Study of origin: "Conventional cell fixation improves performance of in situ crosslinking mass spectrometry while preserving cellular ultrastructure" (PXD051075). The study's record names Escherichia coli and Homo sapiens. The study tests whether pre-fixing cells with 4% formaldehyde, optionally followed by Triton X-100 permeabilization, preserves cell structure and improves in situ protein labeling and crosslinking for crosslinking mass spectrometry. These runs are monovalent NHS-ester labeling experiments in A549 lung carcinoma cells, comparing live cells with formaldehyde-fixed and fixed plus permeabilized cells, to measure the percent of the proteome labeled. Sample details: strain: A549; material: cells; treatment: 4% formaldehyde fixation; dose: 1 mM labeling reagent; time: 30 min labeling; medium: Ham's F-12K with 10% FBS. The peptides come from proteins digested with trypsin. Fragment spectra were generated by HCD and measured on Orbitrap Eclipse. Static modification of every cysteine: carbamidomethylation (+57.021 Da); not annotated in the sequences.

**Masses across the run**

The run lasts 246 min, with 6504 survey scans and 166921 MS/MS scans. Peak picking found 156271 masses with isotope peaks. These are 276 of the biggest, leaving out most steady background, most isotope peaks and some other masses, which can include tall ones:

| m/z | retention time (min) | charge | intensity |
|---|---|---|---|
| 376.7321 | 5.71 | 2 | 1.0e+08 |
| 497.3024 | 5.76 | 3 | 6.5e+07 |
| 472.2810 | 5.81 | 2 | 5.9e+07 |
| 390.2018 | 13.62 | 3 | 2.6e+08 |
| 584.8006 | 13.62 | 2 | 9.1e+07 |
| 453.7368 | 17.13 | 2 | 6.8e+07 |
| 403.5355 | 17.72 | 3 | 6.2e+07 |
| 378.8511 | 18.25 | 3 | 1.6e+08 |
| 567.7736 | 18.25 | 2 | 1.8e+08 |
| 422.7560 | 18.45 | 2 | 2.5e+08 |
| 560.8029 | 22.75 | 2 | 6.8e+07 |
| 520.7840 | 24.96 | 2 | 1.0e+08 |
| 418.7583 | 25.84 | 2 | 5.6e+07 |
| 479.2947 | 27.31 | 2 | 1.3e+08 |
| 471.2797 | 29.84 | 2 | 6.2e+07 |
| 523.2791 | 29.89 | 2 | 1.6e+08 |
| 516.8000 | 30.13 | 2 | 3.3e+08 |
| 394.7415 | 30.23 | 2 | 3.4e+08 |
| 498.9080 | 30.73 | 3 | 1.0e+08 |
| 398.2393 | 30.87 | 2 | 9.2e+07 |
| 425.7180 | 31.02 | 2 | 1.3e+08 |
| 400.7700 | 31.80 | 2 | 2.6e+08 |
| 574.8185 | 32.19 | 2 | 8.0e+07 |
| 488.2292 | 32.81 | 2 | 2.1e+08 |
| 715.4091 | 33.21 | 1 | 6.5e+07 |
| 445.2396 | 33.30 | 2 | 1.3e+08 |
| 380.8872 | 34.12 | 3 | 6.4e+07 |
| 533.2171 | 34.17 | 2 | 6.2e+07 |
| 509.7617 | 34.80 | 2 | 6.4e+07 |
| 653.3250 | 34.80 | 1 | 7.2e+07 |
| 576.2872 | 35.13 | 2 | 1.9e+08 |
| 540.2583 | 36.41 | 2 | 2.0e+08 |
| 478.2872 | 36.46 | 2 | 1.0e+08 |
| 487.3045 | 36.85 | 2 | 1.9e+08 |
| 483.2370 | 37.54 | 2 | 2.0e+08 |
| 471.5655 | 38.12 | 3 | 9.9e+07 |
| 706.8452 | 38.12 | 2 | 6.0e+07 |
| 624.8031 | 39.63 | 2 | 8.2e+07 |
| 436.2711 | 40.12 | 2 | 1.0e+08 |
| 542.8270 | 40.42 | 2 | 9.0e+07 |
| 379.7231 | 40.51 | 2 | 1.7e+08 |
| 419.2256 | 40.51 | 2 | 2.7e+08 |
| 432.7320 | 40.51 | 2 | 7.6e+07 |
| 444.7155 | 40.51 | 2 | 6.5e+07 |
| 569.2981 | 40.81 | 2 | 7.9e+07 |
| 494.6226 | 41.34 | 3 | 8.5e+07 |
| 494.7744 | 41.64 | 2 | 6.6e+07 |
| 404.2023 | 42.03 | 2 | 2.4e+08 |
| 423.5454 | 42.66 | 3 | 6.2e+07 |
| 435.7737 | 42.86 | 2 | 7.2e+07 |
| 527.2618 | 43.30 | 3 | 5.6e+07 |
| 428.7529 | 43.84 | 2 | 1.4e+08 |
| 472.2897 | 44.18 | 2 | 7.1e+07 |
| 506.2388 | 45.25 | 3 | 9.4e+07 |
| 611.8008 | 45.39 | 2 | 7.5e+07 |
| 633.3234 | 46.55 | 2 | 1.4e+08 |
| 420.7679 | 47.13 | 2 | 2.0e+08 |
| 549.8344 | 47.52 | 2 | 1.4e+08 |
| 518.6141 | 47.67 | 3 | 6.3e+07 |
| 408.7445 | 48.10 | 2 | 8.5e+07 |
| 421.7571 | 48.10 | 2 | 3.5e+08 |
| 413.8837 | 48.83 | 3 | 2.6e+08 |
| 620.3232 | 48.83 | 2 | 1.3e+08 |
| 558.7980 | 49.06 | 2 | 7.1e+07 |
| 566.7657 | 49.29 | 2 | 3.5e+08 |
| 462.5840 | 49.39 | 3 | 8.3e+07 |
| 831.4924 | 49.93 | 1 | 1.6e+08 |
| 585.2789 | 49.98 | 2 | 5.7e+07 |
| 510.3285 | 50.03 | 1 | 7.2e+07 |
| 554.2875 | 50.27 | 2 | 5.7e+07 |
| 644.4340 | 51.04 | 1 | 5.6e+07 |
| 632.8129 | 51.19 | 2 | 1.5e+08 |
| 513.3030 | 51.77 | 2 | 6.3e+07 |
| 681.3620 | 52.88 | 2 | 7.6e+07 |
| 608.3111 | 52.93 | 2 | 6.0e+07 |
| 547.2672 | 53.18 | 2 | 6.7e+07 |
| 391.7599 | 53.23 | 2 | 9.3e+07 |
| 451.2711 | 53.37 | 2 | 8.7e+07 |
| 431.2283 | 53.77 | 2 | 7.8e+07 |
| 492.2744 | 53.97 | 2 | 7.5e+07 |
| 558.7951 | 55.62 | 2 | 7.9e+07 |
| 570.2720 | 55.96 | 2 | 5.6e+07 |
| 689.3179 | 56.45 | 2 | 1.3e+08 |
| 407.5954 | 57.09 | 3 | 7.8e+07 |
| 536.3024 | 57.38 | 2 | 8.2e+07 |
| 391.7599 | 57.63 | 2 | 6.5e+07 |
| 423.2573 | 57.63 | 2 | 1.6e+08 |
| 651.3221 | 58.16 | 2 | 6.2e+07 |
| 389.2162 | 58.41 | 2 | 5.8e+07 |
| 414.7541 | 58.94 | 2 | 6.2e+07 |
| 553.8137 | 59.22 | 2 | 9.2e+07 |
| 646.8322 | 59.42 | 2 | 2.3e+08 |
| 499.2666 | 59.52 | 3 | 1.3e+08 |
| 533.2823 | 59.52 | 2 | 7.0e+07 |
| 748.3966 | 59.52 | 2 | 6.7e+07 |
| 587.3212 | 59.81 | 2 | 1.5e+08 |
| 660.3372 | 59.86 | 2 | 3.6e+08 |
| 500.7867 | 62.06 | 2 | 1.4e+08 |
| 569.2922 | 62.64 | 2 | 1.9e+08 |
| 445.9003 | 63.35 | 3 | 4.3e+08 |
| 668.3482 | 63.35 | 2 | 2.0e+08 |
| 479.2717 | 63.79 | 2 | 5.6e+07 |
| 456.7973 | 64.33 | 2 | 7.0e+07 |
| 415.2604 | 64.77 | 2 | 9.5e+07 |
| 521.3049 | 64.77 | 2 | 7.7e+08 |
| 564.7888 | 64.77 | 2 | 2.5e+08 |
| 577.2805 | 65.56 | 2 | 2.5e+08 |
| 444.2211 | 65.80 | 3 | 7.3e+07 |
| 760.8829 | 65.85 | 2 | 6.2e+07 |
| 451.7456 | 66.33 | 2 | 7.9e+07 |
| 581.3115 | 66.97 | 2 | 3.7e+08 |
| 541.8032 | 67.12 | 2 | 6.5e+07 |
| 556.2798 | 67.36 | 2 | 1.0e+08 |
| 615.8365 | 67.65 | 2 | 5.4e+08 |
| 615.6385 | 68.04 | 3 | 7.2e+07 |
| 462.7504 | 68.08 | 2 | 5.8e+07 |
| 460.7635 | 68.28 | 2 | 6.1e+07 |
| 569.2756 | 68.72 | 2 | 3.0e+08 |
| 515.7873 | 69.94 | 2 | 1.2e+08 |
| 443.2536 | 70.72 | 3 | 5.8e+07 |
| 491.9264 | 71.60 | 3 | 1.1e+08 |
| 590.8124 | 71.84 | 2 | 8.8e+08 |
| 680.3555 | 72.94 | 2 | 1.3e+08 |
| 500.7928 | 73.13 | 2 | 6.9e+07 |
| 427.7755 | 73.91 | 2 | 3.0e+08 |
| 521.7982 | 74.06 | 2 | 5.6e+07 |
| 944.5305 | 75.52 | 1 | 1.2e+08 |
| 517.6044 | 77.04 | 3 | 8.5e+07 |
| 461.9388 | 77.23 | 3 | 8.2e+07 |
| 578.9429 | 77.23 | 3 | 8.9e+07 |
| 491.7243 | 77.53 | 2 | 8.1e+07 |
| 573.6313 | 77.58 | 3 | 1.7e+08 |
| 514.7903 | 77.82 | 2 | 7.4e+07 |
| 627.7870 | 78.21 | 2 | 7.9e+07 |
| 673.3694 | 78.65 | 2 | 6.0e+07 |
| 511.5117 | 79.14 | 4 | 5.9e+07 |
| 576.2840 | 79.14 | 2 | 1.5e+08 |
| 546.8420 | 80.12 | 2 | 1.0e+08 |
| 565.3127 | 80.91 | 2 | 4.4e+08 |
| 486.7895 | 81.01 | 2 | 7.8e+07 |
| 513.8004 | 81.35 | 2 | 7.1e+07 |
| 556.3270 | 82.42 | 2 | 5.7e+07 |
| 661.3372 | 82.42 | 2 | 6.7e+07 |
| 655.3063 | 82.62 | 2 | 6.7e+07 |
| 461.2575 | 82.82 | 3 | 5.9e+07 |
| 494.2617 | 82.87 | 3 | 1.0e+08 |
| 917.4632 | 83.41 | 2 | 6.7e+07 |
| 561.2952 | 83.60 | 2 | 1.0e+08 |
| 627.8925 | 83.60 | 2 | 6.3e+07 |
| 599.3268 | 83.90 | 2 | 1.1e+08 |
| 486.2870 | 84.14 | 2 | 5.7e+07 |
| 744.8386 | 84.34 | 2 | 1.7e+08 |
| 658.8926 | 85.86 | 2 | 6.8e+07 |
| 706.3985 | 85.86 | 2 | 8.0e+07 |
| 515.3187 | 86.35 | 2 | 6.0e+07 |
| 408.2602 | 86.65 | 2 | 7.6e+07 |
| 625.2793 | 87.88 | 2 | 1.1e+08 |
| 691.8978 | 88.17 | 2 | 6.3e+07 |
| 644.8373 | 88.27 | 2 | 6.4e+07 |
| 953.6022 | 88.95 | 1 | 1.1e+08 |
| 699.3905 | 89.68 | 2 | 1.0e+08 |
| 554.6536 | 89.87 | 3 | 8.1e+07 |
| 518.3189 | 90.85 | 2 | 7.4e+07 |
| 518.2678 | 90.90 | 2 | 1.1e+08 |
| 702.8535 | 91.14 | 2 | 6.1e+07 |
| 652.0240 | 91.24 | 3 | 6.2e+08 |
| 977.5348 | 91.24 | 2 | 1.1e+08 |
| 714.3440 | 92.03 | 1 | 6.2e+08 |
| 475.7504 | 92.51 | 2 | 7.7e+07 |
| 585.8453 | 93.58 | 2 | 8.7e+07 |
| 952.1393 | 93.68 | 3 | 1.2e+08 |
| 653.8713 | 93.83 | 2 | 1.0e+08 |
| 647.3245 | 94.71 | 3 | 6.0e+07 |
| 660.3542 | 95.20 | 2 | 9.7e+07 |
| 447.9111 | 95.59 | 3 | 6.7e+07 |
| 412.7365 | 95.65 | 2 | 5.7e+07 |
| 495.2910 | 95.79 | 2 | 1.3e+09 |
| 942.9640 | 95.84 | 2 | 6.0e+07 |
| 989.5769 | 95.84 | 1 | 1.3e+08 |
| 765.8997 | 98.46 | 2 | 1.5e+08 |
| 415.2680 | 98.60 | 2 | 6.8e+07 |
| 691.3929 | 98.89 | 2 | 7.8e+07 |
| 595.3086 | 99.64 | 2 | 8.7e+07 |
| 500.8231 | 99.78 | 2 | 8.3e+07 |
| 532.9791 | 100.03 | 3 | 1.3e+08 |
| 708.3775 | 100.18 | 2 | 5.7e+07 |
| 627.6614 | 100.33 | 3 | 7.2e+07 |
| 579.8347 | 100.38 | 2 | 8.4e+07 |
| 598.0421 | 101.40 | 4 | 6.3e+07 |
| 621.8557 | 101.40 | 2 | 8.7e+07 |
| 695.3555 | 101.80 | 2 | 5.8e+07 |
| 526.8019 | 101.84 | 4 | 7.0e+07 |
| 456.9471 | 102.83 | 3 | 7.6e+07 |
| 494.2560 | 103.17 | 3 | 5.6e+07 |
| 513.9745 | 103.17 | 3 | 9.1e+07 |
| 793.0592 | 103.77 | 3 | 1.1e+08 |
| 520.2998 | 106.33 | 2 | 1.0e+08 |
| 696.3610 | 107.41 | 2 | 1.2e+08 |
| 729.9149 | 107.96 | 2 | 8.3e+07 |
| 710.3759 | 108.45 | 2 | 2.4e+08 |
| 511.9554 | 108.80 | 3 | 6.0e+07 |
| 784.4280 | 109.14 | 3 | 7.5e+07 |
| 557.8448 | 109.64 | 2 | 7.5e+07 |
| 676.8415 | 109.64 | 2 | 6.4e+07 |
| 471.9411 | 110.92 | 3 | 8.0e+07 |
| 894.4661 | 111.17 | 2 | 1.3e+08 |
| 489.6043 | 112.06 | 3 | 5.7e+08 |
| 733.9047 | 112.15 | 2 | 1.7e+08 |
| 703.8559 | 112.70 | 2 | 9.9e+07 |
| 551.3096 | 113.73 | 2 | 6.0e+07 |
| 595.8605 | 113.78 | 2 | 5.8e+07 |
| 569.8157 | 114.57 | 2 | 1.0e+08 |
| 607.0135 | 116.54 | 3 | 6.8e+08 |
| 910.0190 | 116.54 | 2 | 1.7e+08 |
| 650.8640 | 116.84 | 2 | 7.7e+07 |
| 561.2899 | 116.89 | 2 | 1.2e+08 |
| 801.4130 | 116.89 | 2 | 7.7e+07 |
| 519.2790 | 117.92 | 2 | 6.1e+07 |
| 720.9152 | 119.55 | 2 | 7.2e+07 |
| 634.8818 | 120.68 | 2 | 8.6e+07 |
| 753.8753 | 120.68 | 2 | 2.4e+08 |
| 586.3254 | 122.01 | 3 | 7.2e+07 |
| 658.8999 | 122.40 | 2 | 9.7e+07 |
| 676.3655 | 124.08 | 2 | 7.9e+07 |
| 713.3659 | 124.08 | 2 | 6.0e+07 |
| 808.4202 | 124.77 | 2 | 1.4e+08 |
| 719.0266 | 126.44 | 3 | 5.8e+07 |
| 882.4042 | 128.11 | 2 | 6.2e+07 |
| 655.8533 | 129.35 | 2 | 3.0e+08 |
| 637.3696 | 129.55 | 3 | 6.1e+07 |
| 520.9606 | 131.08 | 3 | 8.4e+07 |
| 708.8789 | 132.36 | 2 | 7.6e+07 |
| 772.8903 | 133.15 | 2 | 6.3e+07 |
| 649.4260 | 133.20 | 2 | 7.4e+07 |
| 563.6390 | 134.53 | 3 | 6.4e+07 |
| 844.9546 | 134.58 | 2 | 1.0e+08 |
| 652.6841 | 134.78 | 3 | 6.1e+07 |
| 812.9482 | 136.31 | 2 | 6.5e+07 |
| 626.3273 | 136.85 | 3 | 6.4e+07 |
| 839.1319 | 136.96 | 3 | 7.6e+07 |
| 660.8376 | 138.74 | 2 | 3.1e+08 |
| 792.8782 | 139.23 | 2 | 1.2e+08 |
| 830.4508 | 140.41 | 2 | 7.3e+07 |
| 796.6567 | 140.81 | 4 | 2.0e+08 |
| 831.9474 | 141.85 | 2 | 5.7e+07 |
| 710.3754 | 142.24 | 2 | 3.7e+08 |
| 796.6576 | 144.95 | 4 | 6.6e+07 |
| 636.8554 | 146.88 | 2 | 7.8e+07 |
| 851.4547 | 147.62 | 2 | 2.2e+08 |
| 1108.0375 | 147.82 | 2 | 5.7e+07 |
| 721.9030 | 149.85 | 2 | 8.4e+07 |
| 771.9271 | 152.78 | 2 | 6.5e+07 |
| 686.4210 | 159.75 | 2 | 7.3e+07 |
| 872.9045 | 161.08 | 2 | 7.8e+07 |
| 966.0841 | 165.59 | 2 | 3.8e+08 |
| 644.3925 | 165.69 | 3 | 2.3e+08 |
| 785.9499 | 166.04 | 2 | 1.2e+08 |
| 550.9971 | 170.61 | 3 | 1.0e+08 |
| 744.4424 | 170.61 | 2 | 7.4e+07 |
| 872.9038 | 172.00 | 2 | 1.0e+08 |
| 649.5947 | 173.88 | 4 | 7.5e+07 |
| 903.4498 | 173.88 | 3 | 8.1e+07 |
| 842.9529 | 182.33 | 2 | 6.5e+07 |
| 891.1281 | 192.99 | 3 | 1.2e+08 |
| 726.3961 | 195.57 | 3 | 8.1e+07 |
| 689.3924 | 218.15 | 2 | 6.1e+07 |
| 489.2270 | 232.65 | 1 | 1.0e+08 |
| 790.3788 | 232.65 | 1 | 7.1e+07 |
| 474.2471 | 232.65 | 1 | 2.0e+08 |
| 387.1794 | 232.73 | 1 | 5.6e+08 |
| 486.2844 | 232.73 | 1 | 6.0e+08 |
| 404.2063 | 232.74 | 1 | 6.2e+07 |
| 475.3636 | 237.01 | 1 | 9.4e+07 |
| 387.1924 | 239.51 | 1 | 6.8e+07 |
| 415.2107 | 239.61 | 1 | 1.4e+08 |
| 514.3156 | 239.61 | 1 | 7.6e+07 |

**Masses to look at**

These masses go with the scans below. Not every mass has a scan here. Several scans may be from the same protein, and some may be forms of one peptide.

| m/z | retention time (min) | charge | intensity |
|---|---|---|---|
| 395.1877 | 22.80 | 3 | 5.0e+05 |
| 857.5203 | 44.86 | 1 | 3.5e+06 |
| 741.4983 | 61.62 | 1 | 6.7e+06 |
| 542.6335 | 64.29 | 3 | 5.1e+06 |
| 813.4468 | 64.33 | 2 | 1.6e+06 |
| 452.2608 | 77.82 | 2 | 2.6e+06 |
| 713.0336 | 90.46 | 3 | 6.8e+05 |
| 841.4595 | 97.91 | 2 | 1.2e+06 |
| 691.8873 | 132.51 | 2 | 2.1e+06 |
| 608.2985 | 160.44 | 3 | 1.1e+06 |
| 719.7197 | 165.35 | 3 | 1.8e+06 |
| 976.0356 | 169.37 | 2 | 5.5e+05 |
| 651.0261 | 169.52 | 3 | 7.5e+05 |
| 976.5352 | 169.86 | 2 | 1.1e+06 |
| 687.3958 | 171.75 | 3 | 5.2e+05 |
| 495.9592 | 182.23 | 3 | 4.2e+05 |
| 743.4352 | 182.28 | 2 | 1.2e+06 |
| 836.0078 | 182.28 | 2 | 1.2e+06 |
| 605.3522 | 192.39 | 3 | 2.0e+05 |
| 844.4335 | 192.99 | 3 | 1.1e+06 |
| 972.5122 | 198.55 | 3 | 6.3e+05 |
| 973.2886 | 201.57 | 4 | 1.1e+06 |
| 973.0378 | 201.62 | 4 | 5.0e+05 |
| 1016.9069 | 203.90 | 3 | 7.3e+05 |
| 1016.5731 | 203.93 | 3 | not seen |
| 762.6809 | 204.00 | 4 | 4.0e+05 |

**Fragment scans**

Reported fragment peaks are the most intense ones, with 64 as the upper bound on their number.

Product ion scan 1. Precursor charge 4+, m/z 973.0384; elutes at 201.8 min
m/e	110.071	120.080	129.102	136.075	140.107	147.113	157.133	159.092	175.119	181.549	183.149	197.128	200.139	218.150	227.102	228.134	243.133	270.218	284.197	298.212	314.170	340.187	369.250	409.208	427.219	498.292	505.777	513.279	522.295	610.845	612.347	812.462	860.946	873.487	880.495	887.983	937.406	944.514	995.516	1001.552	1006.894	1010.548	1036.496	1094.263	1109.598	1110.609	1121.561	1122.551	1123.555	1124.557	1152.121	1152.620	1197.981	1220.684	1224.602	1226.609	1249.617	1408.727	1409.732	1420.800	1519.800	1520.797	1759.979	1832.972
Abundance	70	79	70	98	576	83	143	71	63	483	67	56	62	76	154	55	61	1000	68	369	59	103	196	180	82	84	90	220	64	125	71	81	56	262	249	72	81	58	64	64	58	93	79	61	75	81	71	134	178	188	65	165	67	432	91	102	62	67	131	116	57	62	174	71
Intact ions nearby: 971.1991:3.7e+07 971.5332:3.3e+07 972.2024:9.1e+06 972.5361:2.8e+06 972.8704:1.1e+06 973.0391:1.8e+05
Rank 1: K(+56.03)IAELEMGLLHLQQNIEIPEISLPIHPMITNVAK [40%]; or another sequence or form [60%]
Protein: Cytoplasmic dynein 1 heavy chain 1 (DYNC1H1, Q14204), if the peptide is right
Annotation:
  110.07 immonium H
  129.10 y1-H2O
  147.11 y1
  157.13 a1
  200.14 y2-H2O
  218.15 y2
  227.10 internal PE
  228.13 internal NI
  243.13 internal EL
  270.22 a2
  284.20 internal GLL
  298.21 b2
  314.17 internal IAE
  340.19 internal EIP
  369.25 b3
  427.22 internal PEIS
  498.29 b4
  505.78 y9++
  610.85 y11++
  873.49 y8
  880.50 y16++
  887.98 b15++
  944.51 b16++
  1001.55 y18++
  1006.89 y27+++
  1010.55 y9
  1197.98 y32+++
  1220.68 y11
  1420.80 y13
  1759.98 y16

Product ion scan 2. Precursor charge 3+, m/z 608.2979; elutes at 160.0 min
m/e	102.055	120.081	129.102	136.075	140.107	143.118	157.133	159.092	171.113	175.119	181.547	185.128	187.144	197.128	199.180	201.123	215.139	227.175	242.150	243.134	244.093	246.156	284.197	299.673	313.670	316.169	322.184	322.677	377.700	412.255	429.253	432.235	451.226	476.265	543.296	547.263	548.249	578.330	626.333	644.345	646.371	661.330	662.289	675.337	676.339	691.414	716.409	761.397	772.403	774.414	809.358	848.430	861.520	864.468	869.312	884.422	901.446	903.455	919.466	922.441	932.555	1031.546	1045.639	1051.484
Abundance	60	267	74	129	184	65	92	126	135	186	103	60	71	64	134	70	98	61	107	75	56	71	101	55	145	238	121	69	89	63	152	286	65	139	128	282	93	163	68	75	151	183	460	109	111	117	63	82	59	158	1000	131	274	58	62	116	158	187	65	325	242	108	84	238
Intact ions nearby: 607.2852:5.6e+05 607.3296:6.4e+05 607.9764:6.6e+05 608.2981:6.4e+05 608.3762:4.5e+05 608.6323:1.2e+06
Rank 1: MK(+56.03)LNTQEIFDDWAR [80%]; or another sequence or form [20%]
Protein: Cytoplasmic dynein 1 heavy chain 1 (DYNC1H1, Q14204), if the peptide is right
Annotation:
  102.06 immonium E
  120.08 immonium F
  159.09 immonium W
  175.12 y1
  215.14 internal EI-CO
  243.13 internal EI
  246.16 y2
  313.67 b5-H2O++
  316.17 b2
  322.68 b5++
  377.70 b6-H2O++
  412.26 internal K(+56.03)LN
  429.25 b3
  432.24 y3
  451.23 b7++
  543.30 b4
  547.26 y4
  626.33 b5-H2O
  644.35 b5
  662.29 y5
  772.40 b6
  809.36 y6
  884.42 b7-NH3
  901.45 b7
  922.44 y7
  1051.48 y8

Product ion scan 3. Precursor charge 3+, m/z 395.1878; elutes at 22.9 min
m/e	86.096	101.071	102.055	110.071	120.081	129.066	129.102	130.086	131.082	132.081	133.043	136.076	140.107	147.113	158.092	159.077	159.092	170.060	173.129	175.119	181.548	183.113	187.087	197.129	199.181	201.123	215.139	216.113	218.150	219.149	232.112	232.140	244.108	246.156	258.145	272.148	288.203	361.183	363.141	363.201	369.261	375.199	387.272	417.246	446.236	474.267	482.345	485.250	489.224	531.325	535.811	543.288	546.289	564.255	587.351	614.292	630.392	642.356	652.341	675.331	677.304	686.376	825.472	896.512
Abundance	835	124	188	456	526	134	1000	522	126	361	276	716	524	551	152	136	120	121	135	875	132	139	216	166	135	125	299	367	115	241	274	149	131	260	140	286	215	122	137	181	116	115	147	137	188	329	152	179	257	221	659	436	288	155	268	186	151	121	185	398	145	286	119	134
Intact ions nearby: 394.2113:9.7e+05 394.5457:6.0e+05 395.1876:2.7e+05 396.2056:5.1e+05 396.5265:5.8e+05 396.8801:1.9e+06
Rank 1: GWENHVEGQK [60%]; or another sequence or form [40%]
Protein: Cytoplasmic dynein 1 heavy chain 1 (DYNC1H1, Q14204), if the peptide is right
Annotation:
  101.07 immonium Q
  102.06 immonium E
  110.07 immonium H
  129.10 y1-H2O
  130.09 y1-NH3
  147.11 y1
  159.09 immonium W
  216.11 a2
  244.11 b2
  258.15 y2-NH3

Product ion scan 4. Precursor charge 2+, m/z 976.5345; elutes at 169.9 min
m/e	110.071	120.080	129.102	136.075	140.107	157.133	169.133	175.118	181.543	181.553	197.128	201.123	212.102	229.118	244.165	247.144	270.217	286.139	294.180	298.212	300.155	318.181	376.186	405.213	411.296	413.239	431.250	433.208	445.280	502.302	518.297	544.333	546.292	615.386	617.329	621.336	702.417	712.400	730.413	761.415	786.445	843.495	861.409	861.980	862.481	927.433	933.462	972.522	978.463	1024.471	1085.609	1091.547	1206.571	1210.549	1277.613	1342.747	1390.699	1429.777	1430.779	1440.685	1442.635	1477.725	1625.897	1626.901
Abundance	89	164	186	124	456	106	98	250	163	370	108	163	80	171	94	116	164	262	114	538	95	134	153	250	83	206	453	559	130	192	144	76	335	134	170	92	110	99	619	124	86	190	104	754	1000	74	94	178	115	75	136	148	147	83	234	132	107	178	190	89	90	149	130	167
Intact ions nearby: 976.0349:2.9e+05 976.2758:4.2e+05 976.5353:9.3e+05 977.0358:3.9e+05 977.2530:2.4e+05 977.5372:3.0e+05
Rank 1: DLPPVSGSIIWAK(+56.03)QIDR with an M+1 precursor [90%]
Protein: Cytoplasmic dynein 1 heavy chain 1 (DYNC1H1, Q14204)
Annotation:
  175.12 y1
  201.12 a2
  229.12 b2
  405.21 b4-H2O
  786.45 y6
  861.98 y15++
  862.48 y15++ isotope
  972.52 y7
  1085.61 y8
  1342.75 y11
  1429.78 y12
  1430.78 y12 isotope
  1625.90 y14
  1626.90 y14 isotope

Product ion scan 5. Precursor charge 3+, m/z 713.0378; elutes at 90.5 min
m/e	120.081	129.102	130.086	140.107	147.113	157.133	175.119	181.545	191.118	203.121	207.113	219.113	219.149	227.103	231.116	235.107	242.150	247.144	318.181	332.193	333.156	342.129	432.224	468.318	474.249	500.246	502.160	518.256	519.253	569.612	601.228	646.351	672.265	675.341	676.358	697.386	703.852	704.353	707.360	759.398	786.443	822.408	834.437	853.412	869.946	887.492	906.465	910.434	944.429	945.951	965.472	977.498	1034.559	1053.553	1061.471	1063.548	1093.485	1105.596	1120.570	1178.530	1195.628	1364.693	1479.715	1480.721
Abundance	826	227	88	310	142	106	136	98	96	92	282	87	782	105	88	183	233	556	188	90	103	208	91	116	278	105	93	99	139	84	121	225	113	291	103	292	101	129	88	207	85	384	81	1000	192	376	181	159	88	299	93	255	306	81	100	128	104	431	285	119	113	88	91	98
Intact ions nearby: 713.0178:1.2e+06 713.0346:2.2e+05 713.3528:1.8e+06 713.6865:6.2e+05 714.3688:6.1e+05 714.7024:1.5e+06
Rank 1: unknown

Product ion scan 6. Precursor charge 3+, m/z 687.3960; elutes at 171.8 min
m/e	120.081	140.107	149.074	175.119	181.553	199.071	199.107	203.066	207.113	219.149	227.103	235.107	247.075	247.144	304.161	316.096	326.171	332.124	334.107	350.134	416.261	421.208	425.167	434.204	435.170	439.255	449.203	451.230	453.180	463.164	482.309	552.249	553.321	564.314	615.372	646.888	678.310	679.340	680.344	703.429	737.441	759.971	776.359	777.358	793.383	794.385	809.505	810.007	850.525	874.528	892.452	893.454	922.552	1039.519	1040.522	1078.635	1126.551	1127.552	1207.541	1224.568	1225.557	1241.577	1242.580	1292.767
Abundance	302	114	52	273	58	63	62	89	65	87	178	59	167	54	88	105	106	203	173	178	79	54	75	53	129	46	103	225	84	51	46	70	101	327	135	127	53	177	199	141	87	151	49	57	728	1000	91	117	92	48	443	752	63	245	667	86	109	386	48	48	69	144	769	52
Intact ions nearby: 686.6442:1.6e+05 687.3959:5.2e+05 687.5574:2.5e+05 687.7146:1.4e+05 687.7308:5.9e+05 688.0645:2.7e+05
Rank 1: ESPEVLLTLDILK(+56.03)HGK(+56.03)R [40%]; or another sequence or form [60%]
Protein: Cytoplasmic dynein 1 heavy chain 1 (DYNC1H1, Q14204), if the peptide is right
Annotation:
  175.12 y1
  199.07 b2-H2O
  416.26 y3
  425.17 b4-H2O
  482.31 y7++
  553.32 y4
  615.37 y15+++
  646.89 y10++
  703.43 y11++
  737.44 y5
  759.97 y12++
  809.51 y13++
  810.01 y13++ isotope
  850.53 y6
  922.55 y15++
  1078.64 y8
  1292.77 y10

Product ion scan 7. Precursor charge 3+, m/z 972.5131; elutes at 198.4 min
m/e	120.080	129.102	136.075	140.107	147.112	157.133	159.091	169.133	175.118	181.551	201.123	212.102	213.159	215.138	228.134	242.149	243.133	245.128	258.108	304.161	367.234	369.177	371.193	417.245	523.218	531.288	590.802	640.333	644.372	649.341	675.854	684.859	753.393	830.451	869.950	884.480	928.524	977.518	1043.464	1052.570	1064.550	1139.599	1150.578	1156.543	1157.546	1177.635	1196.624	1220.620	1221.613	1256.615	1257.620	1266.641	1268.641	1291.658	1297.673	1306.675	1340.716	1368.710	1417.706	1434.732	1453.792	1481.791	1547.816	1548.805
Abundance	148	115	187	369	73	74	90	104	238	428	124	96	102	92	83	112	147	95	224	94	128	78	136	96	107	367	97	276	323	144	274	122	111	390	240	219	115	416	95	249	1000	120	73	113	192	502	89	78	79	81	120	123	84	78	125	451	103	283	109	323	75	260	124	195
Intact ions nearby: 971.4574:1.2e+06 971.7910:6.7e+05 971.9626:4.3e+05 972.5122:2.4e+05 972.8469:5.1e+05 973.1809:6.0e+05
Rank 1: VTK(+56.03)LDRDPASGTALQEISFWLNLER [90%]
Protein: Cytoplasmic dynein 1 heavy chain 1 (DYNC1H1, Q14204)
Annotation:
  120.08 immonium F
  159.09 immonium W
  175.12 y1
  201.12 b2
  215.14 internal EI-CO
  228.13 internal LN
  242.15 internal LQ
  243.13 internal EI
  258.11 internal QE
  304.16 y2
  367.23 b3-H2O
  371.19 internal LQE
  417.25 y3
  531.29 y4
  640.33 b12-H2O++
  644.37 y5
  649.34 b12++
  675.85 b13-H2O++
  684.86 b13++
  830.45 y6
  869.95 b16++
  884.48 b7
  977.52 y7
  1052.57 b9
  1064.55 y8
  1139.60 b10
  1177.64 y9
  1196.62 b11
  1297.67 b12
  1306.68 y10
  1340.72 a13
  1368.71 b13
  1417.71 y11-NH3
  1434.73 y11
  1453.79 a14
  1481.79 b14
  1547.82 y12

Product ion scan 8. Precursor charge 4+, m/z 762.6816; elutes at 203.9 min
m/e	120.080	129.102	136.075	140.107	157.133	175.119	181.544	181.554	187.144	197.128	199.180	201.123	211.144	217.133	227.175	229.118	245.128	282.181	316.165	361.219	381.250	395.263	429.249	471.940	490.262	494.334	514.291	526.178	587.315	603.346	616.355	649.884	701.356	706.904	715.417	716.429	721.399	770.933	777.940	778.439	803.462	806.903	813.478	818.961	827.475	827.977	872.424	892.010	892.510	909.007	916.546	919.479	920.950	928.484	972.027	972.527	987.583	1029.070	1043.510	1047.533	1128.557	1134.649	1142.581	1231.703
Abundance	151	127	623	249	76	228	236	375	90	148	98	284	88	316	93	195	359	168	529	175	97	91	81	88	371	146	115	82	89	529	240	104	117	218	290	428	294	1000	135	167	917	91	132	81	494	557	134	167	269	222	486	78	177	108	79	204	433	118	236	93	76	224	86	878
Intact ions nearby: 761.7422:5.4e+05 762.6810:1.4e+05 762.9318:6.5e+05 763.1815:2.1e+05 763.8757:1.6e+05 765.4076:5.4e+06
Rank 1: VPLAIVNK(+56.03)AHQANQLYPFAISLIESVR [25%]; or another sequence or form [75%]
Protein: Cytoplasmic dynein 1 heavy chain 1 (DYNC1H1, Q14204), if the peptide is right
Annotation:
  120.08 immonium F
  136.08 immonium Y
  175.12 y1
  197.13 b2
  199.18 internal LI-CO
  201.12 internal IS
  211.14 internal PL
  217.13 internal PF-CO
  227.18 internal LI
  245.13 internal PF
  282.18 internal PLA
  316.17 internal PFA
  361.22 y3
  381.25 b4
  395.26 internal PLAI
  429.25 internal PFAI
  490.26 y4
  494.33 b5
  514.29 b14+++
  603.35 y5
  616.36 y11++
  649.88 b12++
  706.90 b13++
  716.43 y6
  770.93 b14++
  803.46 y7
  818.96 b15-NH3++
  827.48 b15++
  827.98 b15++ isotope
  909.01 b16++
  916.55 y8
  987.58 y9
  1134.65 y10
  1231.70 y11

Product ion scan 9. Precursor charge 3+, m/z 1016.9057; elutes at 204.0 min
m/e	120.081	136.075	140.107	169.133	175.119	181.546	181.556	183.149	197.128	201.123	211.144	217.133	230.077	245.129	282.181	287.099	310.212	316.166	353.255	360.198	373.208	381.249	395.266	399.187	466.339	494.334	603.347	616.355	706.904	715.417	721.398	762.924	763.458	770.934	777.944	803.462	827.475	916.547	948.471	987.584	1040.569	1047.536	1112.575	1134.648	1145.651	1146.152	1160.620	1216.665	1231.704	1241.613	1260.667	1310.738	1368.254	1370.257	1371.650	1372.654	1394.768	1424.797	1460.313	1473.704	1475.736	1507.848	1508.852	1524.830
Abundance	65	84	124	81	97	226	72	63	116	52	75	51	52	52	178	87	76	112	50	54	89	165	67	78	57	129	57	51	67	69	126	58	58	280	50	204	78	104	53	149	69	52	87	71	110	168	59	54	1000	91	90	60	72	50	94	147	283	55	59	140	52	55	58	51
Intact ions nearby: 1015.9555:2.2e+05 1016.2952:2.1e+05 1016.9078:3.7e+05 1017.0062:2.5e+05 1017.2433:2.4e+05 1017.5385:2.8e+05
Rank 1: VPLAIVNK(+56.03)AHQANQLYPFAISLIESVR with an M+1 precursor [90%]
Protein: Cytoplasmic dynein 1 heavy chain 1 (DYNC1H1, Q14204)
Annotation:
  120.08 immonium F
  136.08 immonium Y
  169.13 a2
  175.12 y1
  183.15 internal PL-CO
  197.13 b2
  201.12 internal IS
  211.14 internal PL
  217.13 internal PF-CO
  245.13 internal PF
  282.18 internal PLA
  310.21 b3
  316.17 internal PFA
  353.26 a4
  381.25 b4
  395.27 internal PLAI
  466.34 a5
  494.33 b5
  603.35 y5
  616.36 y11++
  706.90 b13++
  770.93 b14++
  803.46 y7
  827.48 b15++
  916.55 y8
  987.58 y9
  1134.65 y10
  1231.70 y11
  1394.77 y12
  1507.85 y13
  1508.85 y13 isotope

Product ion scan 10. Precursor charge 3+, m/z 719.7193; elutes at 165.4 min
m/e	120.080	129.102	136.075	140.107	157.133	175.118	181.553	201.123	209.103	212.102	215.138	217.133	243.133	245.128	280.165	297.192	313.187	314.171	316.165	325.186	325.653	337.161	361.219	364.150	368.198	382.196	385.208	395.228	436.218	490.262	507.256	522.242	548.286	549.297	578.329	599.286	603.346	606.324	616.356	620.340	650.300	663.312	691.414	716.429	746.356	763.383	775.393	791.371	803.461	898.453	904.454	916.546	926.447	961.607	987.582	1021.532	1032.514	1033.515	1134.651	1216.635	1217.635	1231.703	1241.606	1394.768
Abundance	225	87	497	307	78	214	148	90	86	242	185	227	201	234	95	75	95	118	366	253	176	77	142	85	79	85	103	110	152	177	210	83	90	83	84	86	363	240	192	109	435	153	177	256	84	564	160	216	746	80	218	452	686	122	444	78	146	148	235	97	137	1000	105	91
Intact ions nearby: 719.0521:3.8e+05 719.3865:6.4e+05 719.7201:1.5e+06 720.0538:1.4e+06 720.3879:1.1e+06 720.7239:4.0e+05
Rank 1: AHQANQLYPFAISLIESVR [99%]
Protein: Cytoplasmic dynein 1 heavy chain 1 (DYNC1H1, Q14204)
Annotation:
  120.08 immonium F
  136.08 immonium Y
  175.12 y1
  201.12 internal IS
  209.10 b2
  215.14 internal IE-CO
  217.13 internal PF-CO
  243.13 internal IE
  245.13 internal PF
  316.17 internal PFA
  325.65 b6++
  337.16 b3
  361.22 y3
  382.20 b7++
  490.26 y4
  522.24 b5
  603.35 y5
  616.36 y11++
  650.30 b6
  716.43 y6
  746.36 b7-NH3
  763.38 b7
  803.46 y7
  898.45 a8
  916.55 y8
  926.45 b8
  987.58 y9
  1134.65 y10
  1231.70 y11
  1241.61 b11
  1394.77 y12

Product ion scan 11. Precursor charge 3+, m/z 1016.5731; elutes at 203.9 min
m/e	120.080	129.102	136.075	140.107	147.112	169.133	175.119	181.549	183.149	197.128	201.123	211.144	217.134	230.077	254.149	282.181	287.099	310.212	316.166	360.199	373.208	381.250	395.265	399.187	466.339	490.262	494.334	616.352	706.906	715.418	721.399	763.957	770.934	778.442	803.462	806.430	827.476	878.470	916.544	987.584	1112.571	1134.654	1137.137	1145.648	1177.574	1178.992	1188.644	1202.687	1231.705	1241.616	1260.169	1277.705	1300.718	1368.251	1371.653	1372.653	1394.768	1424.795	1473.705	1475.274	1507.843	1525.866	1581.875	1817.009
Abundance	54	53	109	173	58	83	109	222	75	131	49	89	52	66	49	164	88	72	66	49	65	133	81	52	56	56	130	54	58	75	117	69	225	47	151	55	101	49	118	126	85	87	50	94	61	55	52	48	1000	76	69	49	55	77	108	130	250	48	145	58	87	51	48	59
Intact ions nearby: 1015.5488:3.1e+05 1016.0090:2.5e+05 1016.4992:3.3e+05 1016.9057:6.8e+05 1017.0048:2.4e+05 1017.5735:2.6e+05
Against scan 10, this peptide measures about 890.56 Da heavier. The peaks in common include that scan's y4, y7, y8, y9, y10, y11, y11++ and y12. Moved by the same mass, divided by the ion's charge: scan 10's b6++ to 770.93 (b14++ here), b7++ to 827.48 (b15++ here), b8 to 1817.01 (b16 here).
Rank 1: VPLAIVNK(+56.03)AHQANQLYPFAISLIESVR [80%]; or another sequence or form [20%]
Protein: Cytoplasmic dynein 1 heavy chain 1 (DYNC1H1, Q14204), if the peptide is right
Annotation:
  120.08 immonium F
  136.08 immonium Y
  169.13 a2
  175.12 y1
  183.15 internal PL-CO
  197.13 b2
  201.12 internal IS
  211.14 internal PL
  282.18 internal PLA
  310.21 b3
  316.17 internal PFA
  381.25 b4
  395.27 internal PLAI
  466.34 a5
  490.26 y4
  494.33 b5
  616.35 y11++
  706.91 b13++
  770.93 b14++
  803.46 y7
  827.48 b15++
  916.54 y8
  987.58 y9
  1134.65 y10
  1231.71 y11
  1394.77 y12
  1507.84 y13
  1817.01 b16

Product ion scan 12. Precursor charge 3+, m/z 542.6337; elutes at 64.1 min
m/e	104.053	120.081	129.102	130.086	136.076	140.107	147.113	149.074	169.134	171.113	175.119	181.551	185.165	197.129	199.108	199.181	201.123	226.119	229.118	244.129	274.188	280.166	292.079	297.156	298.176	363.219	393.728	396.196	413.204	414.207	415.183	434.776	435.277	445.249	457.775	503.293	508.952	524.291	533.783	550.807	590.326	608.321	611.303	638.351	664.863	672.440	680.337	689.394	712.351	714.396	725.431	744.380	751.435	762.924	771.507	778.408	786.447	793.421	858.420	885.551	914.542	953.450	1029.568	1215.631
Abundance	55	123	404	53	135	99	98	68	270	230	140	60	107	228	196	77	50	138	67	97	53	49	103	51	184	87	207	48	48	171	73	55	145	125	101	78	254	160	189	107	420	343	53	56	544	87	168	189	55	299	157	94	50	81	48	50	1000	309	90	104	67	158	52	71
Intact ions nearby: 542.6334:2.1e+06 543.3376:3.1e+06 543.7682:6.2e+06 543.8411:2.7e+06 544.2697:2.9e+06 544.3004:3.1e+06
Rank 1: TPVIDADKPVSSQLR [99%]
Protein: Cytoplasmic dynein 1 heavy chain 1 (DYNC1H1, Q14204)
Annotation:
  169.13 internal PV-CO
  171.11 a2
  175.12 y1
  197.13 internal PV
  199.11 b2
  201.12 internal ID-CO
  229.12 internal ID
  244.13 internal DK
  280.17 b3-H2O
  298.18 b3
  393.73 y7++
  415.18 internal IDAD
  457.78 y8++
  503.29 y4
  508.95 y14+++
  550.81 y10++
  590.33 y5
  608.32 y11++
  611.30 internal PVIDAD
  664.86 y12++
  689.39 y6
  712.35 b7
  714.40 y13++
  762.92 y14++
  786.45 y7
  914.54 y8
  1029.57 y9
  1215.63 y11

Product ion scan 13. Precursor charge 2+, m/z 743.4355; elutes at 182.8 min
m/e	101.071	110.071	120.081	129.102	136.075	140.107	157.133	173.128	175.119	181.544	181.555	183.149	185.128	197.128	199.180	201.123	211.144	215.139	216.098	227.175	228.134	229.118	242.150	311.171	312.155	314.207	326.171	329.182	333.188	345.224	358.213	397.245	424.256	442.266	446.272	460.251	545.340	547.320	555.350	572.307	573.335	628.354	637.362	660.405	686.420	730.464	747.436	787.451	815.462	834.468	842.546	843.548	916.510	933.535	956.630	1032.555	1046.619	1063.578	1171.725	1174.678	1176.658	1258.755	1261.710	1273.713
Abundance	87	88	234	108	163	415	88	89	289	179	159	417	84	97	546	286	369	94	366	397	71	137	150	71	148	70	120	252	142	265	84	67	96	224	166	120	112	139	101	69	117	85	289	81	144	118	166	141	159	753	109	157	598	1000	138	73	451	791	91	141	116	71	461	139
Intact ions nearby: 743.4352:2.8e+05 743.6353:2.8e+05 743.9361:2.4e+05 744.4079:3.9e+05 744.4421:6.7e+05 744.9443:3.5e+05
Rank 1: DLSSQLLK(+56.03)VLGTR [40%]; or LQSILKPMMLRR [5%]; or another sequence or form [55%]
The evidence is split between these peptides.
Protein: Cytoplasmic dynein 1 heavy chain 1 (DYNC1H1, Q14204), if the peptide is right
Annotation (first sequence):
  101.07 immonium Q
  175.12 y1
  201.12 a2
  229.12 b2
  333.19 y3
  446.27 y4
  545.34 y5
  842.55 y7

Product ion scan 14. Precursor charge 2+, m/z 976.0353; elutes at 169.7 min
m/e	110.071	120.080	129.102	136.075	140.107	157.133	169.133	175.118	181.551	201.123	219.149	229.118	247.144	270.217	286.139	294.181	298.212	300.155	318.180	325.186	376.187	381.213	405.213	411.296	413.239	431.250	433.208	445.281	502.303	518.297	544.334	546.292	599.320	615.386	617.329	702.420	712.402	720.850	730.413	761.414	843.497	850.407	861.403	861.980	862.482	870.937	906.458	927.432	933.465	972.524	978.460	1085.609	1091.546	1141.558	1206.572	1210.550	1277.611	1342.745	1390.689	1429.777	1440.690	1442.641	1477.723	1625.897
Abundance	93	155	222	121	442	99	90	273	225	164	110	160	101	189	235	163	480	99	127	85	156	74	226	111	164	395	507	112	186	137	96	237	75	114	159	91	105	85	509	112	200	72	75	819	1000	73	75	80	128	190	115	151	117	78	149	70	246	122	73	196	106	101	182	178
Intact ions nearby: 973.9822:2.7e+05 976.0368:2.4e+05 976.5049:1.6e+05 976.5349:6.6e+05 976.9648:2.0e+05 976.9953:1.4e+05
Rank 1: unassigned

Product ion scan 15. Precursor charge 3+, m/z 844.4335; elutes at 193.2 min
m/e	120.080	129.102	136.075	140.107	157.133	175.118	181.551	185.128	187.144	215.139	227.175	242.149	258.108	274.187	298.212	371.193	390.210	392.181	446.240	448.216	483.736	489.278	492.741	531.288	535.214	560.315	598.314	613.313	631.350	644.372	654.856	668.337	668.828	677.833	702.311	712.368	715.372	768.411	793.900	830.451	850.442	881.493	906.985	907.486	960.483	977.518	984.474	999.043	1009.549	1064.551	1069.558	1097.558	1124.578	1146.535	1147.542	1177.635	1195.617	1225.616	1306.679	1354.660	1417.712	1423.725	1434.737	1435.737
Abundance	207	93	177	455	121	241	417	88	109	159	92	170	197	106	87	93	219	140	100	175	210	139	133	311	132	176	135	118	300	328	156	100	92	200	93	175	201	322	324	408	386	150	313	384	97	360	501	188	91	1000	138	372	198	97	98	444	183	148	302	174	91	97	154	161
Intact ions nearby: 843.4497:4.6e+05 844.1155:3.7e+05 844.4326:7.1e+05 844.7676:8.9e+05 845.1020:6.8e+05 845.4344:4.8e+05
Against scan 7, this peptide measures about 384.24 Da lighter. Shared peaks include that scan's y4, y5, y6, y7, y8, y9, y10 and y11. Shifted by that mass, divided by the ion's charge: that scan's b9 to 668.34 (b6 here), b13 to 984.47 (b10 here), b13++ to 492.74 (b10++ here), b14 to 1097.56 (b11 here), b16++ to 677.83 (b13++ here).
Rank 1: LDRDPASGTALQEISFWLNLER [99%]
Protein: Cytoplasmic dynein 1 heavy chain 1 (DYNC1H1, Q14204)
Annotation:
  120.08 immonium F
  157.13 internal AL-CO
  175.12 y1
  185.13 internal AL
  242.15 internal LQ
  258.11 internal QE
  371.19 internal LQE
  448.22 b9-H2O++
  483.74 b10-H2O++
  492.74 b10++
  531.29 y4
  613.31 b12++
  644.37 y5
  668.34 b6
  668.83 b13-H2O++
  677.83 b13++
  830.45 y6
  977.52 y7
  984.47 b10
  1064.55 y8
  1069.56 a11
  1097.56 b11
  1177.64 y9
  1225.62 b12
  1306.68 y10
  1354.66 b13
  1417.71 y11-NH3
  1434.74 y11
  1435.74 y11 isotope

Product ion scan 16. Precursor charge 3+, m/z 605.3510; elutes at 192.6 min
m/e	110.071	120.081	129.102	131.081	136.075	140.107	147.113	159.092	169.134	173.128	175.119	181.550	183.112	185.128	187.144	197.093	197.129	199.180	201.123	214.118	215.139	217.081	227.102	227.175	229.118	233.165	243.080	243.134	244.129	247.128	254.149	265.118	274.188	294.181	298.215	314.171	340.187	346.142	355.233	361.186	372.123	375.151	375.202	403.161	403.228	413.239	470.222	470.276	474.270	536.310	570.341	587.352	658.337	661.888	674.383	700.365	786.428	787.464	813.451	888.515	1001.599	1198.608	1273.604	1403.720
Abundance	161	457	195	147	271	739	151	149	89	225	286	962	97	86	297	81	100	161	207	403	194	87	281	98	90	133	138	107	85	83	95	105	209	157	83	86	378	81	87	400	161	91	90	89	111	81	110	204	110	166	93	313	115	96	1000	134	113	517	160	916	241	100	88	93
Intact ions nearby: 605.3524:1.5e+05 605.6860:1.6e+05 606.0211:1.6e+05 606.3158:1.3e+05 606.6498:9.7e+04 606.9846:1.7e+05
Rank 1: VNFLPEIITLSK(+56.03)EVR [90%]
Protein: Cytoplasmic dynein 1 heavy chain 1 (DYNC1H1, Q14204)
Annotation:
  120.08 immonium F
  173.13 internal LS-CO
  175.12 y1
  183.11 internal LS-H2O
  187.14 internal IT-CO
  197.09 b2-NH3
  197.13 internal IT-H2O
  199.18 internal II-CO
  201.12 internal LS
  214.12 b2
  215.14 internal IT
  227.10 internal PE
  227.18 internal II
  229.12 internal EV
  243.13 internal EI
  274.19 y2
  294.18 y4++
  314.17 internal K(+56.03)E
  340.19 internal LPE
  361.19 b3
  375.20 internal NFL
  403.23 y3
  413.24 internal K(+56.03)EV
  474.27 b4
  587.35 y4
  661.89 y11-H2O++
  674.38 y5
  700.37 b6
  787.46 y6
  813.45 b7
  888.52 y7
  1001.60 y8

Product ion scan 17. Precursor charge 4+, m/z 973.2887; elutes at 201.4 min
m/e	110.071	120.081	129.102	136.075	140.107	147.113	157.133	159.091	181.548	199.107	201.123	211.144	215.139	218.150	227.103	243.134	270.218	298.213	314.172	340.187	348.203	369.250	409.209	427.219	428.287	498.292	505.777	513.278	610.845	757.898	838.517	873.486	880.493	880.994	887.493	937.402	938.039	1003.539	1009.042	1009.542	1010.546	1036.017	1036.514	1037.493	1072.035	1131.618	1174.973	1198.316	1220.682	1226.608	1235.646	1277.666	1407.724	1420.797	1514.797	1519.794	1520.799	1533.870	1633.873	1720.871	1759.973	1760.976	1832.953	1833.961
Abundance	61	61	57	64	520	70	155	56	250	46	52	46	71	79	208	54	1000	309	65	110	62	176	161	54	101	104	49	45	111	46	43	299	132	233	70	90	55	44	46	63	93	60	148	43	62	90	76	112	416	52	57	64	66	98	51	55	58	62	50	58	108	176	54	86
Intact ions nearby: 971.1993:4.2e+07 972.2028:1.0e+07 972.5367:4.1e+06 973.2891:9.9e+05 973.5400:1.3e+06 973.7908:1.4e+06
Rank 1: K(+56.03)IAELEMGLLHLQQNIEIPEISLPIHPMITNVAK with an M+1 precursor [40%]; or another sequence or form [60%]
Protein: Cytoplasmic dynein 1 heavy chain 1 (DYNC1H1, Q14204), if the peptide is right
Annotation:
  110.07 immonium H
  129.10 y1-H2O
  147.11 y1
  157.13 a1
  199.11 internal PE-CO
  201.12 y2-NH3
  211.14 internal IP
  215.14 internal IT
  218.15 y2
  227.10 internal PE
  243.13 internal EL
  270.22 a2
  298.21 b2
  314.17 internal IAE
  340.19 internal EIP
  348.20 internal PIH
  369.25 b3
  427.22 internal PEIS
  498.29 b4
  505.78 y9++
  610.85 y11++
  873.49 y8
  880.49 y16++
  880.99 y16++ isotope
  1009.04 b17++
  1009.54 b17++ isotope
  1010.55 y9
  1220.68 y11
  1420.80 y13
  1533.87 y14
  1759.97 y16
  1760.98 y16 isotope

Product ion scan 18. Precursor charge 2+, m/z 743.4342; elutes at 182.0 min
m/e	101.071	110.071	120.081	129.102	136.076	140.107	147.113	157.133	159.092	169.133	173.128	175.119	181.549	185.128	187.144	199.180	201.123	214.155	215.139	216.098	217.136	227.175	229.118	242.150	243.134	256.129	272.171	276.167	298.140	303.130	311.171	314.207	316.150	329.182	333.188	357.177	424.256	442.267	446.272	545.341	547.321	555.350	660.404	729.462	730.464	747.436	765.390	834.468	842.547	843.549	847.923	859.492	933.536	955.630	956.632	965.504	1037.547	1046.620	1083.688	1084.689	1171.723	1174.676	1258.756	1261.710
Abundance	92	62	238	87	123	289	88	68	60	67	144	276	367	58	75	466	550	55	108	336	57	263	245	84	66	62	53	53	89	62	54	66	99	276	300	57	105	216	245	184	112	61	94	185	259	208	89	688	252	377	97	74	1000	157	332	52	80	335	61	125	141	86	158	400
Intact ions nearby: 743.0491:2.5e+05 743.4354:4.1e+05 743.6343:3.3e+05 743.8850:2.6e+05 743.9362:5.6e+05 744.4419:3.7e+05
Rank 1: DLSSQLLK(+56.03)VLGTR [90%]
Protein: Cytoplasmic dynein 1 heavy chain 1 (DYNC1H1, Q14204)
Annotation:
  101.07 immonium Q
  175.12 y1
  201.12 a2
  229.12 b2
  276.17 y2
  298.14 b3-H2O
  303.13 internal SSQ
  311.17 internal SQL-H2O
  316.15 b3
  329.18 internal SQL
  333.19 y3
  442.27 internal SQLL
  446.27 y4
  545.34 y5
  729.46 y6
  842.55 y7
  955.63 y8
  1083.69 y9

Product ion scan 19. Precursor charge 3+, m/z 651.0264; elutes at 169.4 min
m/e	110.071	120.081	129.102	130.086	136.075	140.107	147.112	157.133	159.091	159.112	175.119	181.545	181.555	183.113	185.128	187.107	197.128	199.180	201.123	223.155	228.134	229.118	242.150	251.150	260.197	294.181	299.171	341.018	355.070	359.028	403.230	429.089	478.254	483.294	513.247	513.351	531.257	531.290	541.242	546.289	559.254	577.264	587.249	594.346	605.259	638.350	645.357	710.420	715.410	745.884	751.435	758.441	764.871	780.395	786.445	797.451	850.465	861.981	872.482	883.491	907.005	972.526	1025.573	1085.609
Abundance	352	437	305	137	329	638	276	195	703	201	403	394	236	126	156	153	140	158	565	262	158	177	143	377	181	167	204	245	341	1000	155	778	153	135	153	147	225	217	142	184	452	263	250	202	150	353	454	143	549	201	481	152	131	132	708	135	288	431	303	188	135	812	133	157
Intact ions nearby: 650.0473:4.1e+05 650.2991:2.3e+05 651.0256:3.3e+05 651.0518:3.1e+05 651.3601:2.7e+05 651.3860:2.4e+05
Rank 1: DLPPVSGSIIWAK(+56.03)QIDR [90%]
Protein: Cytoplasmic dynein 1 heavy chain 1 (DYNC1H1, Q14204)
Annotation:
  159.09 immonium W
  175.12 y1
  201.12 a2
  229.12 b2
  294.18 internal PPV
  403.23 y3
  478.25 y7-NH3++
  531.29 y4
  645.36 precursor-NH3+++
  715.41 y5
  786.45 y6
  861.98 y15++
  972.53 y7
  1085.61 y8

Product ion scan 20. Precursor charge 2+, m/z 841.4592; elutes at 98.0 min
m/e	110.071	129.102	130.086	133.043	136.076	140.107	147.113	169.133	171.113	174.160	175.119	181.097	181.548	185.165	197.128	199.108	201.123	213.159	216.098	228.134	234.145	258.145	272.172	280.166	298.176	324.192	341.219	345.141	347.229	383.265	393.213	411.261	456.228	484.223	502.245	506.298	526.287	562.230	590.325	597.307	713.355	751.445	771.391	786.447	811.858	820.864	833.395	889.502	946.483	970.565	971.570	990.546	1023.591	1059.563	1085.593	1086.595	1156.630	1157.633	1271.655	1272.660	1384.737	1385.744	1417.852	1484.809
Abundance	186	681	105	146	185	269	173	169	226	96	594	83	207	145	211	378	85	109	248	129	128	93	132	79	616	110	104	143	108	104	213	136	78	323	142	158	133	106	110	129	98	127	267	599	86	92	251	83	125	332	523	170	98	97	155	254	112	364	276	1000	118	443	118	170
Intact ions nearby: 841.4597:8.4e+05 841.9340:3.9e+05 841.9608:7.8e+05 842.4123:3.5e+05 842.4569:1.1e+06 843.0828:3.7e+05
Relative to scan 12, this peptide measures about 56.02 Da heavier. Shared peaks include scan 12's b2, b3, y1, y5 and y7. Shifted by that mass: scan 12's y8 to 970.57, y9 to 1085.59, y11 to 1271.66.
Rank 1: TPVIDADK(+56.03)PVSSQLR [90%]
Protein: Cytoplasmic dynein 1 heavy chain 1 (DYNC1H1, Q14204)
Annotation:
  171.11 a2
  175.12 y1
  181.10 b2-H2O
  199.11 b2
  280.17 b3-H2O
  298.18 b3
  383.27 a4
  411.26 b4
  526.29 b5
  590.33 y5
  786.45 y7
  970.57 y8
  1085.59 y9
  1156.63 y10
  1271.66 y11
  1384.74 y12

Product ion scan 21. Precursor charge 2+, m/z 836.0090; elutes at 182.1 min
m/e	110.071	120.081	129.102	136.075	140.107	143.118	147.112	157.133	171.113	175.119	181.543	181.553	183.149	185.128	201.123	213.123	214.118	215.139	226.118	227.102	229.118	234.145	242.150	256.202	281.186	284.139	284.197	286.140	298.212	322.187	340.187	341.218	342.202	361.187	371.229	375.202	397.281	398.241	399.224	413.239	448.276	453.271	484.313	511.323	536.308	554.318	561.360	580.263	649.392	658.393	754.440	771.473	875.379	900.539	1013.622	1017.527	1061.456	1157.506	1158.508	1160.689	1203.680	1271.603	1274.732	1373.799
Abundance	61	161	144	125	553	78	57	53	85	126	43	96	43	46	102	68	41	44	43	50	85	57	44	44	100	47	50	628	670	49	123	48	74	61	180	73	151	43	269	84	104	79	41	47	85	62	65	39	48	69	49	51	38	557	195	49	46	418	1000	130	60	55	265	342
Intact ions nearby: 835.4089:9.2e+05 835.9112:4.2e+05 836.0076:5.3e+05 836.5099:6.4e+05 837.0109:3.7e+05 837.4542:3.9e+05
Rank 1: LK(+56.03)VNFLPEIITLSK [90%]
Protein: Cytoplasmic dynein 1 heavy chain 1 (DYNC1H1, Q14204)
Annotation:
  120.08 immonium F
  129.10 y1-H2O
  147.11 y1
  234.15 y2
  281.19 b2-NH3
  298.21 b2
  340.19 internal LPE
  361.19 internal VNF
  375.20 internal NFL
  397.28 b3
  398.24 internal K(+56.03)VN
  448.28 y4
  453.27 internal LPEI
  511.32 b4
  554.32 internal PEIIT
  561.36 y5
  658.39 b5
  771.47 b6
  900.54 y8
  1013.62 y9
  1160.69 y10
  1274.73 y11
  1373.80 y12

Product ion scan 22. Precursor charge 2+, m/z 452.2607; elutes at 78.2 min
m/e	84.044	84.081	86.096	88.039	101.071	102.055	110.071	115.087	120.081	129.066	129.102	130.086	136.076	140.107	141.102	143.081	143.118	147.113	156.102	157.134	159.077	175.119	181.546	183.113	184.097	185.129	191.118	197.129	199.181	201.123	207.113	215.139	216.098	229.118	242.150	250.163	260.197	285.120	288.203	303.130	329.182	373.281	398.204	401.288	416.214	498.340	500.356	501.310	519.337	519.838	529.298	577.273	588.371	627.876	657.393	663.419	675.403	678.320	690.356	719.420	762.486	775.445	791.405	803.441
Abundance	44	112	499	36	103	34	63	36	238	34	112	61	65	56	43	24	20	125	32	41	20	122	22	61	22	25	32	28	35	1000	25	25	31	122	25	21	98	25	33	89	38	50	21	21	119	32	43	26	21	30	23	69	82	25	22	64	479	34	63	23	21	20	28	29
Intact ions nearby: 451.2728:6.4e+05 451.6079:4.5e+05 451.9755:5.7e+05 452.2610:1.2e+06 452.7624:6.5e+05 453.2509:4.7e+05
Relative to scan 18, the neutral mass is about 582.35 Da lighter. Shared peaks include scan 18's b2. Shifted by that mass: that scan's y6 to 147.11 (y1 here), y7 to 260.20 (y2 here), y8 to 373.28 (y3 here).
Rank 1: DLSSQLLK [95%]
Protein: Cytoplasmic dynein 1 heavy chain 1 (DYNC1H1, Q14204)
Annotation:
  84.04 immonium Q-NH3
  84.08 immonium K-NH3
  86.10 immonium L/I
  88.04 a1
  101.07 immonium Q
  129.10 y1-H2O
  130.09 y1-NH3
  147.11 y1
  201.12 a2
  216.10 internal SQ
  229.12 b2
  242.15 internal QL
  260.20 y2
  285.12 internal SSQ-H2O
  303.13 internal SSQ
  329.18 internal SQL
  373.28 y3
  416.21 internal LSSQ
  588.37 y5
  657.39 y6-H2O
  675.40 y6

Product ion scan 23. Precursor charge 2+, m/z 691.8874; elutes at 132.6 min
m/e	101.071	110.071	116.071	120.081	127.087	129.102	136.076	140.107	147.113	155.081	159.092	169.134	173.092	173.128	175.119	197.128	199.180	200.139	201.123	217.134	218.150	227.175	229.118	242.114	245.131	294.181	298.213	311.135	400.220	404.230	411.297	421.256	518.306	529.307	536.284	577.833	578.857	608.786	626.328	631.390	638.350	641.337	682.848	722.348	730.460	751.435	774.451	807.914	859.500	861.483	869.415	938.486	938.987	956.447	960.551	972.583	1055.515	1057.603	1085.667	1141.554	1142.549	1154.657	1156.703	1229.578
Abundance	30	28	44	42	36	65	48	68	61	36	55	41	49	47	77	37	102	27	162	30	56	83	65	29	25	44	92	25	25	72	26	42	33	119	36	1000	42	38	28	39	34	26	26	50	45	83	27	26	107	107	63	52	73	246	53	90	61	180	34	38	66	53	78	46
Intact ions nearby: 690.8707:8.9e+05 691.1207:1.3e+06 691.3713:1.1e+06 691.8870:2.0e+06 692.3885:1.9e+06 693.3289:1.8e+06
Relative to scan 19, the neutral mass is about 568.30 Da lighter. Recurring here: scan 19's b2. Moved by the same mass, divided by the ion's charge: scan 19's y5 to 147.11 (y1 here), y6 to 218.15 (y2 here), y7 to 404.23 (y3 here), y15++ to 577.83 (y11++ here).
Rank 1: DLPPVSGSIIWAK [99%]
Protein: Cytoplasmic dynein 1 heavy chain 1 (DYNC1H1, Q14204)
Annotation:
  129.10 y1-H2O
  147.11 y1
  159.09 immonium W
  169.13 internal PV-CO
  197.13 internal PV
  200.14 y2-H2O
  201.12 a2
  218.15 y2
  229.12 b2
  294.18 internal PPV
  404.23 y3
  529.31 y10++
  577.83 y11++
  774.45 y7
  861.48 y8
  960.55 y9
  1057.60 y10
  1154.66 y11
Likely co-fragmented peptide: LIALLEVLSQKR (2+, m/z 691.94): y1 175.12, b2 227.18, b3 298.21, b4 411.30, y4 518.31, y5 631.39, y6 730.46, y7 859.50, y8 972.58, y9 1085.67, y10 1156.70

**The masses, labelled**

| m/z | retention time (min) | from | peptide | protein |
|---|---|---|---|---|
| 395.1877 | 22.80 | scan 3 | GWENHVEGQK (uncertain) | DYNC1H1, if the peptide is right |
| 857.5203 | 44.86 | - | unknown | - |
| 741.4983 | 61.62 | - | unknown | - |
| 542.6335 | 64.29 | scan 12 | TPVIDADKPVSSQLR | DYNC1H1 |
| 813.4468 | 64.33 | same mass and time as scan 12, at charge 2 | TPVIDADKPVSSQLR | DYNC1H1 |
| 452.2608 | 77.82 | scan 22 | DLSSQLLK | DYNC1H1 |
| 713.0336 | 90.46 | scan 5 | unknown | - |
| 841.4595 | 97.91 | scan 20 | TPVIDADK(+56.03)PVSSQLR | DYNC1H1 |
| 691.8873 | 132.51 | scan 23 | DLPPVSGSIIWAK | DYNC1H1 |
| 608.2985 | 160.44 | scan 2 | MK(+56.03)LNTQEIFDDWAR (uncertain) | DYNC1H1, if the peptide is right |
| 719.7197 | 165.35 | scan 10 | AHQANQLYPFAISLIESVR | DYNC1H1 |
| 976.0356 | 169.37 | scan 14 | unknown | - |
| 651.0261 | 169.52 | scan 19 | DLPPVSGSIIWAK(+56.03)QIDR | DYNC1H1 |
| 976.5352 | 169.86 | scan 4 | DLPPVSGSIIWAK(+56.03)QIDR with an M+1 precursor | DYNC1H1 |
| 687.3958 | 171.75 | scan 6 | ESPEVLLTLDILK(+56.03)HGK(+56.03)R (only a guess) | DYNC1H1, if the peptide is right |
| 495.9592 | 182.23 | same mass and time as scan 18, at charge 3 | DLSSQLLK(+56.03)VLGTR | DYNC1H1 |
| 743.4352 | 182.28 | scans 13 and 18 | DLSSQLLK(+56.03)VLGTR | DYNC1H1 |
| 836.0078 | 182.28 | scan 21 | LK(+56.03)VNFLPEIITLSK | DYNC1H1 |
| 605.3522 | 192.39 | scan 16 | VNFLPEIITLSK(+56.03)EVR | DYNC1H1 |
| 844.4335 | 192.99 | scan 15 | LDRDPASGTALQEISFWLNLER | DYNC1H1 |
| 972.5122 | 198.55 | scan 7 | VTK(+56.03)LDRDPASGTALQEISFWLNLER | DYNC1H1 |
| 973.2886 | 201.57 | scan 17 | K(+56.03)IAELEMGLLHLQQNIEIPEISLPIHPMITNVAK with an M+1 precursor (only a guess) | DYNC1H1, if the peptide is right |
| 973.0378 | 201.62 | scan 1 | K(+56.03)IAELEMGLLHLQQNIEIPEISLPIHPMITNVAK (only a guess) | DYNC1H1, if the peptide is right |
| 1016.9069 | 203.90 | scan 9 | VPLAIVNK(+56.03)AHQANQLYPFAISLIESVR with an M+1 precursor | DYNC1H1 |
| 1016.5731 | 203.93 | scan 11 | VPLAIVNK(+56.03)AHQANQLYPFAISLIESVR (uncertain) | DYNC1H1, if the peptide is right |
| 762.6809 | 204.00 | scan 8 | VPLAIVNK(+56.03)AHQANQLYPFAISLIESVR (only a guess) | DYNC1H1, if the peptide is right |

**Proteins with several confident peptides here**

- Scans 4, 7, 9, 10, 12, 15, 16, 18, 19, 20, 21, 22 and 23: 11 peptides of Cytoplasmic dynein 1 heavy chain 1 (DYNC1H1, Q14204). These scans cover residues 122-136, 259-283, 387-399, 640-656, 735-751 and 760-786 of its 4646 residues. Scans 1, 2, 3, 6, 8, 11, 13 and 17 may belong here too.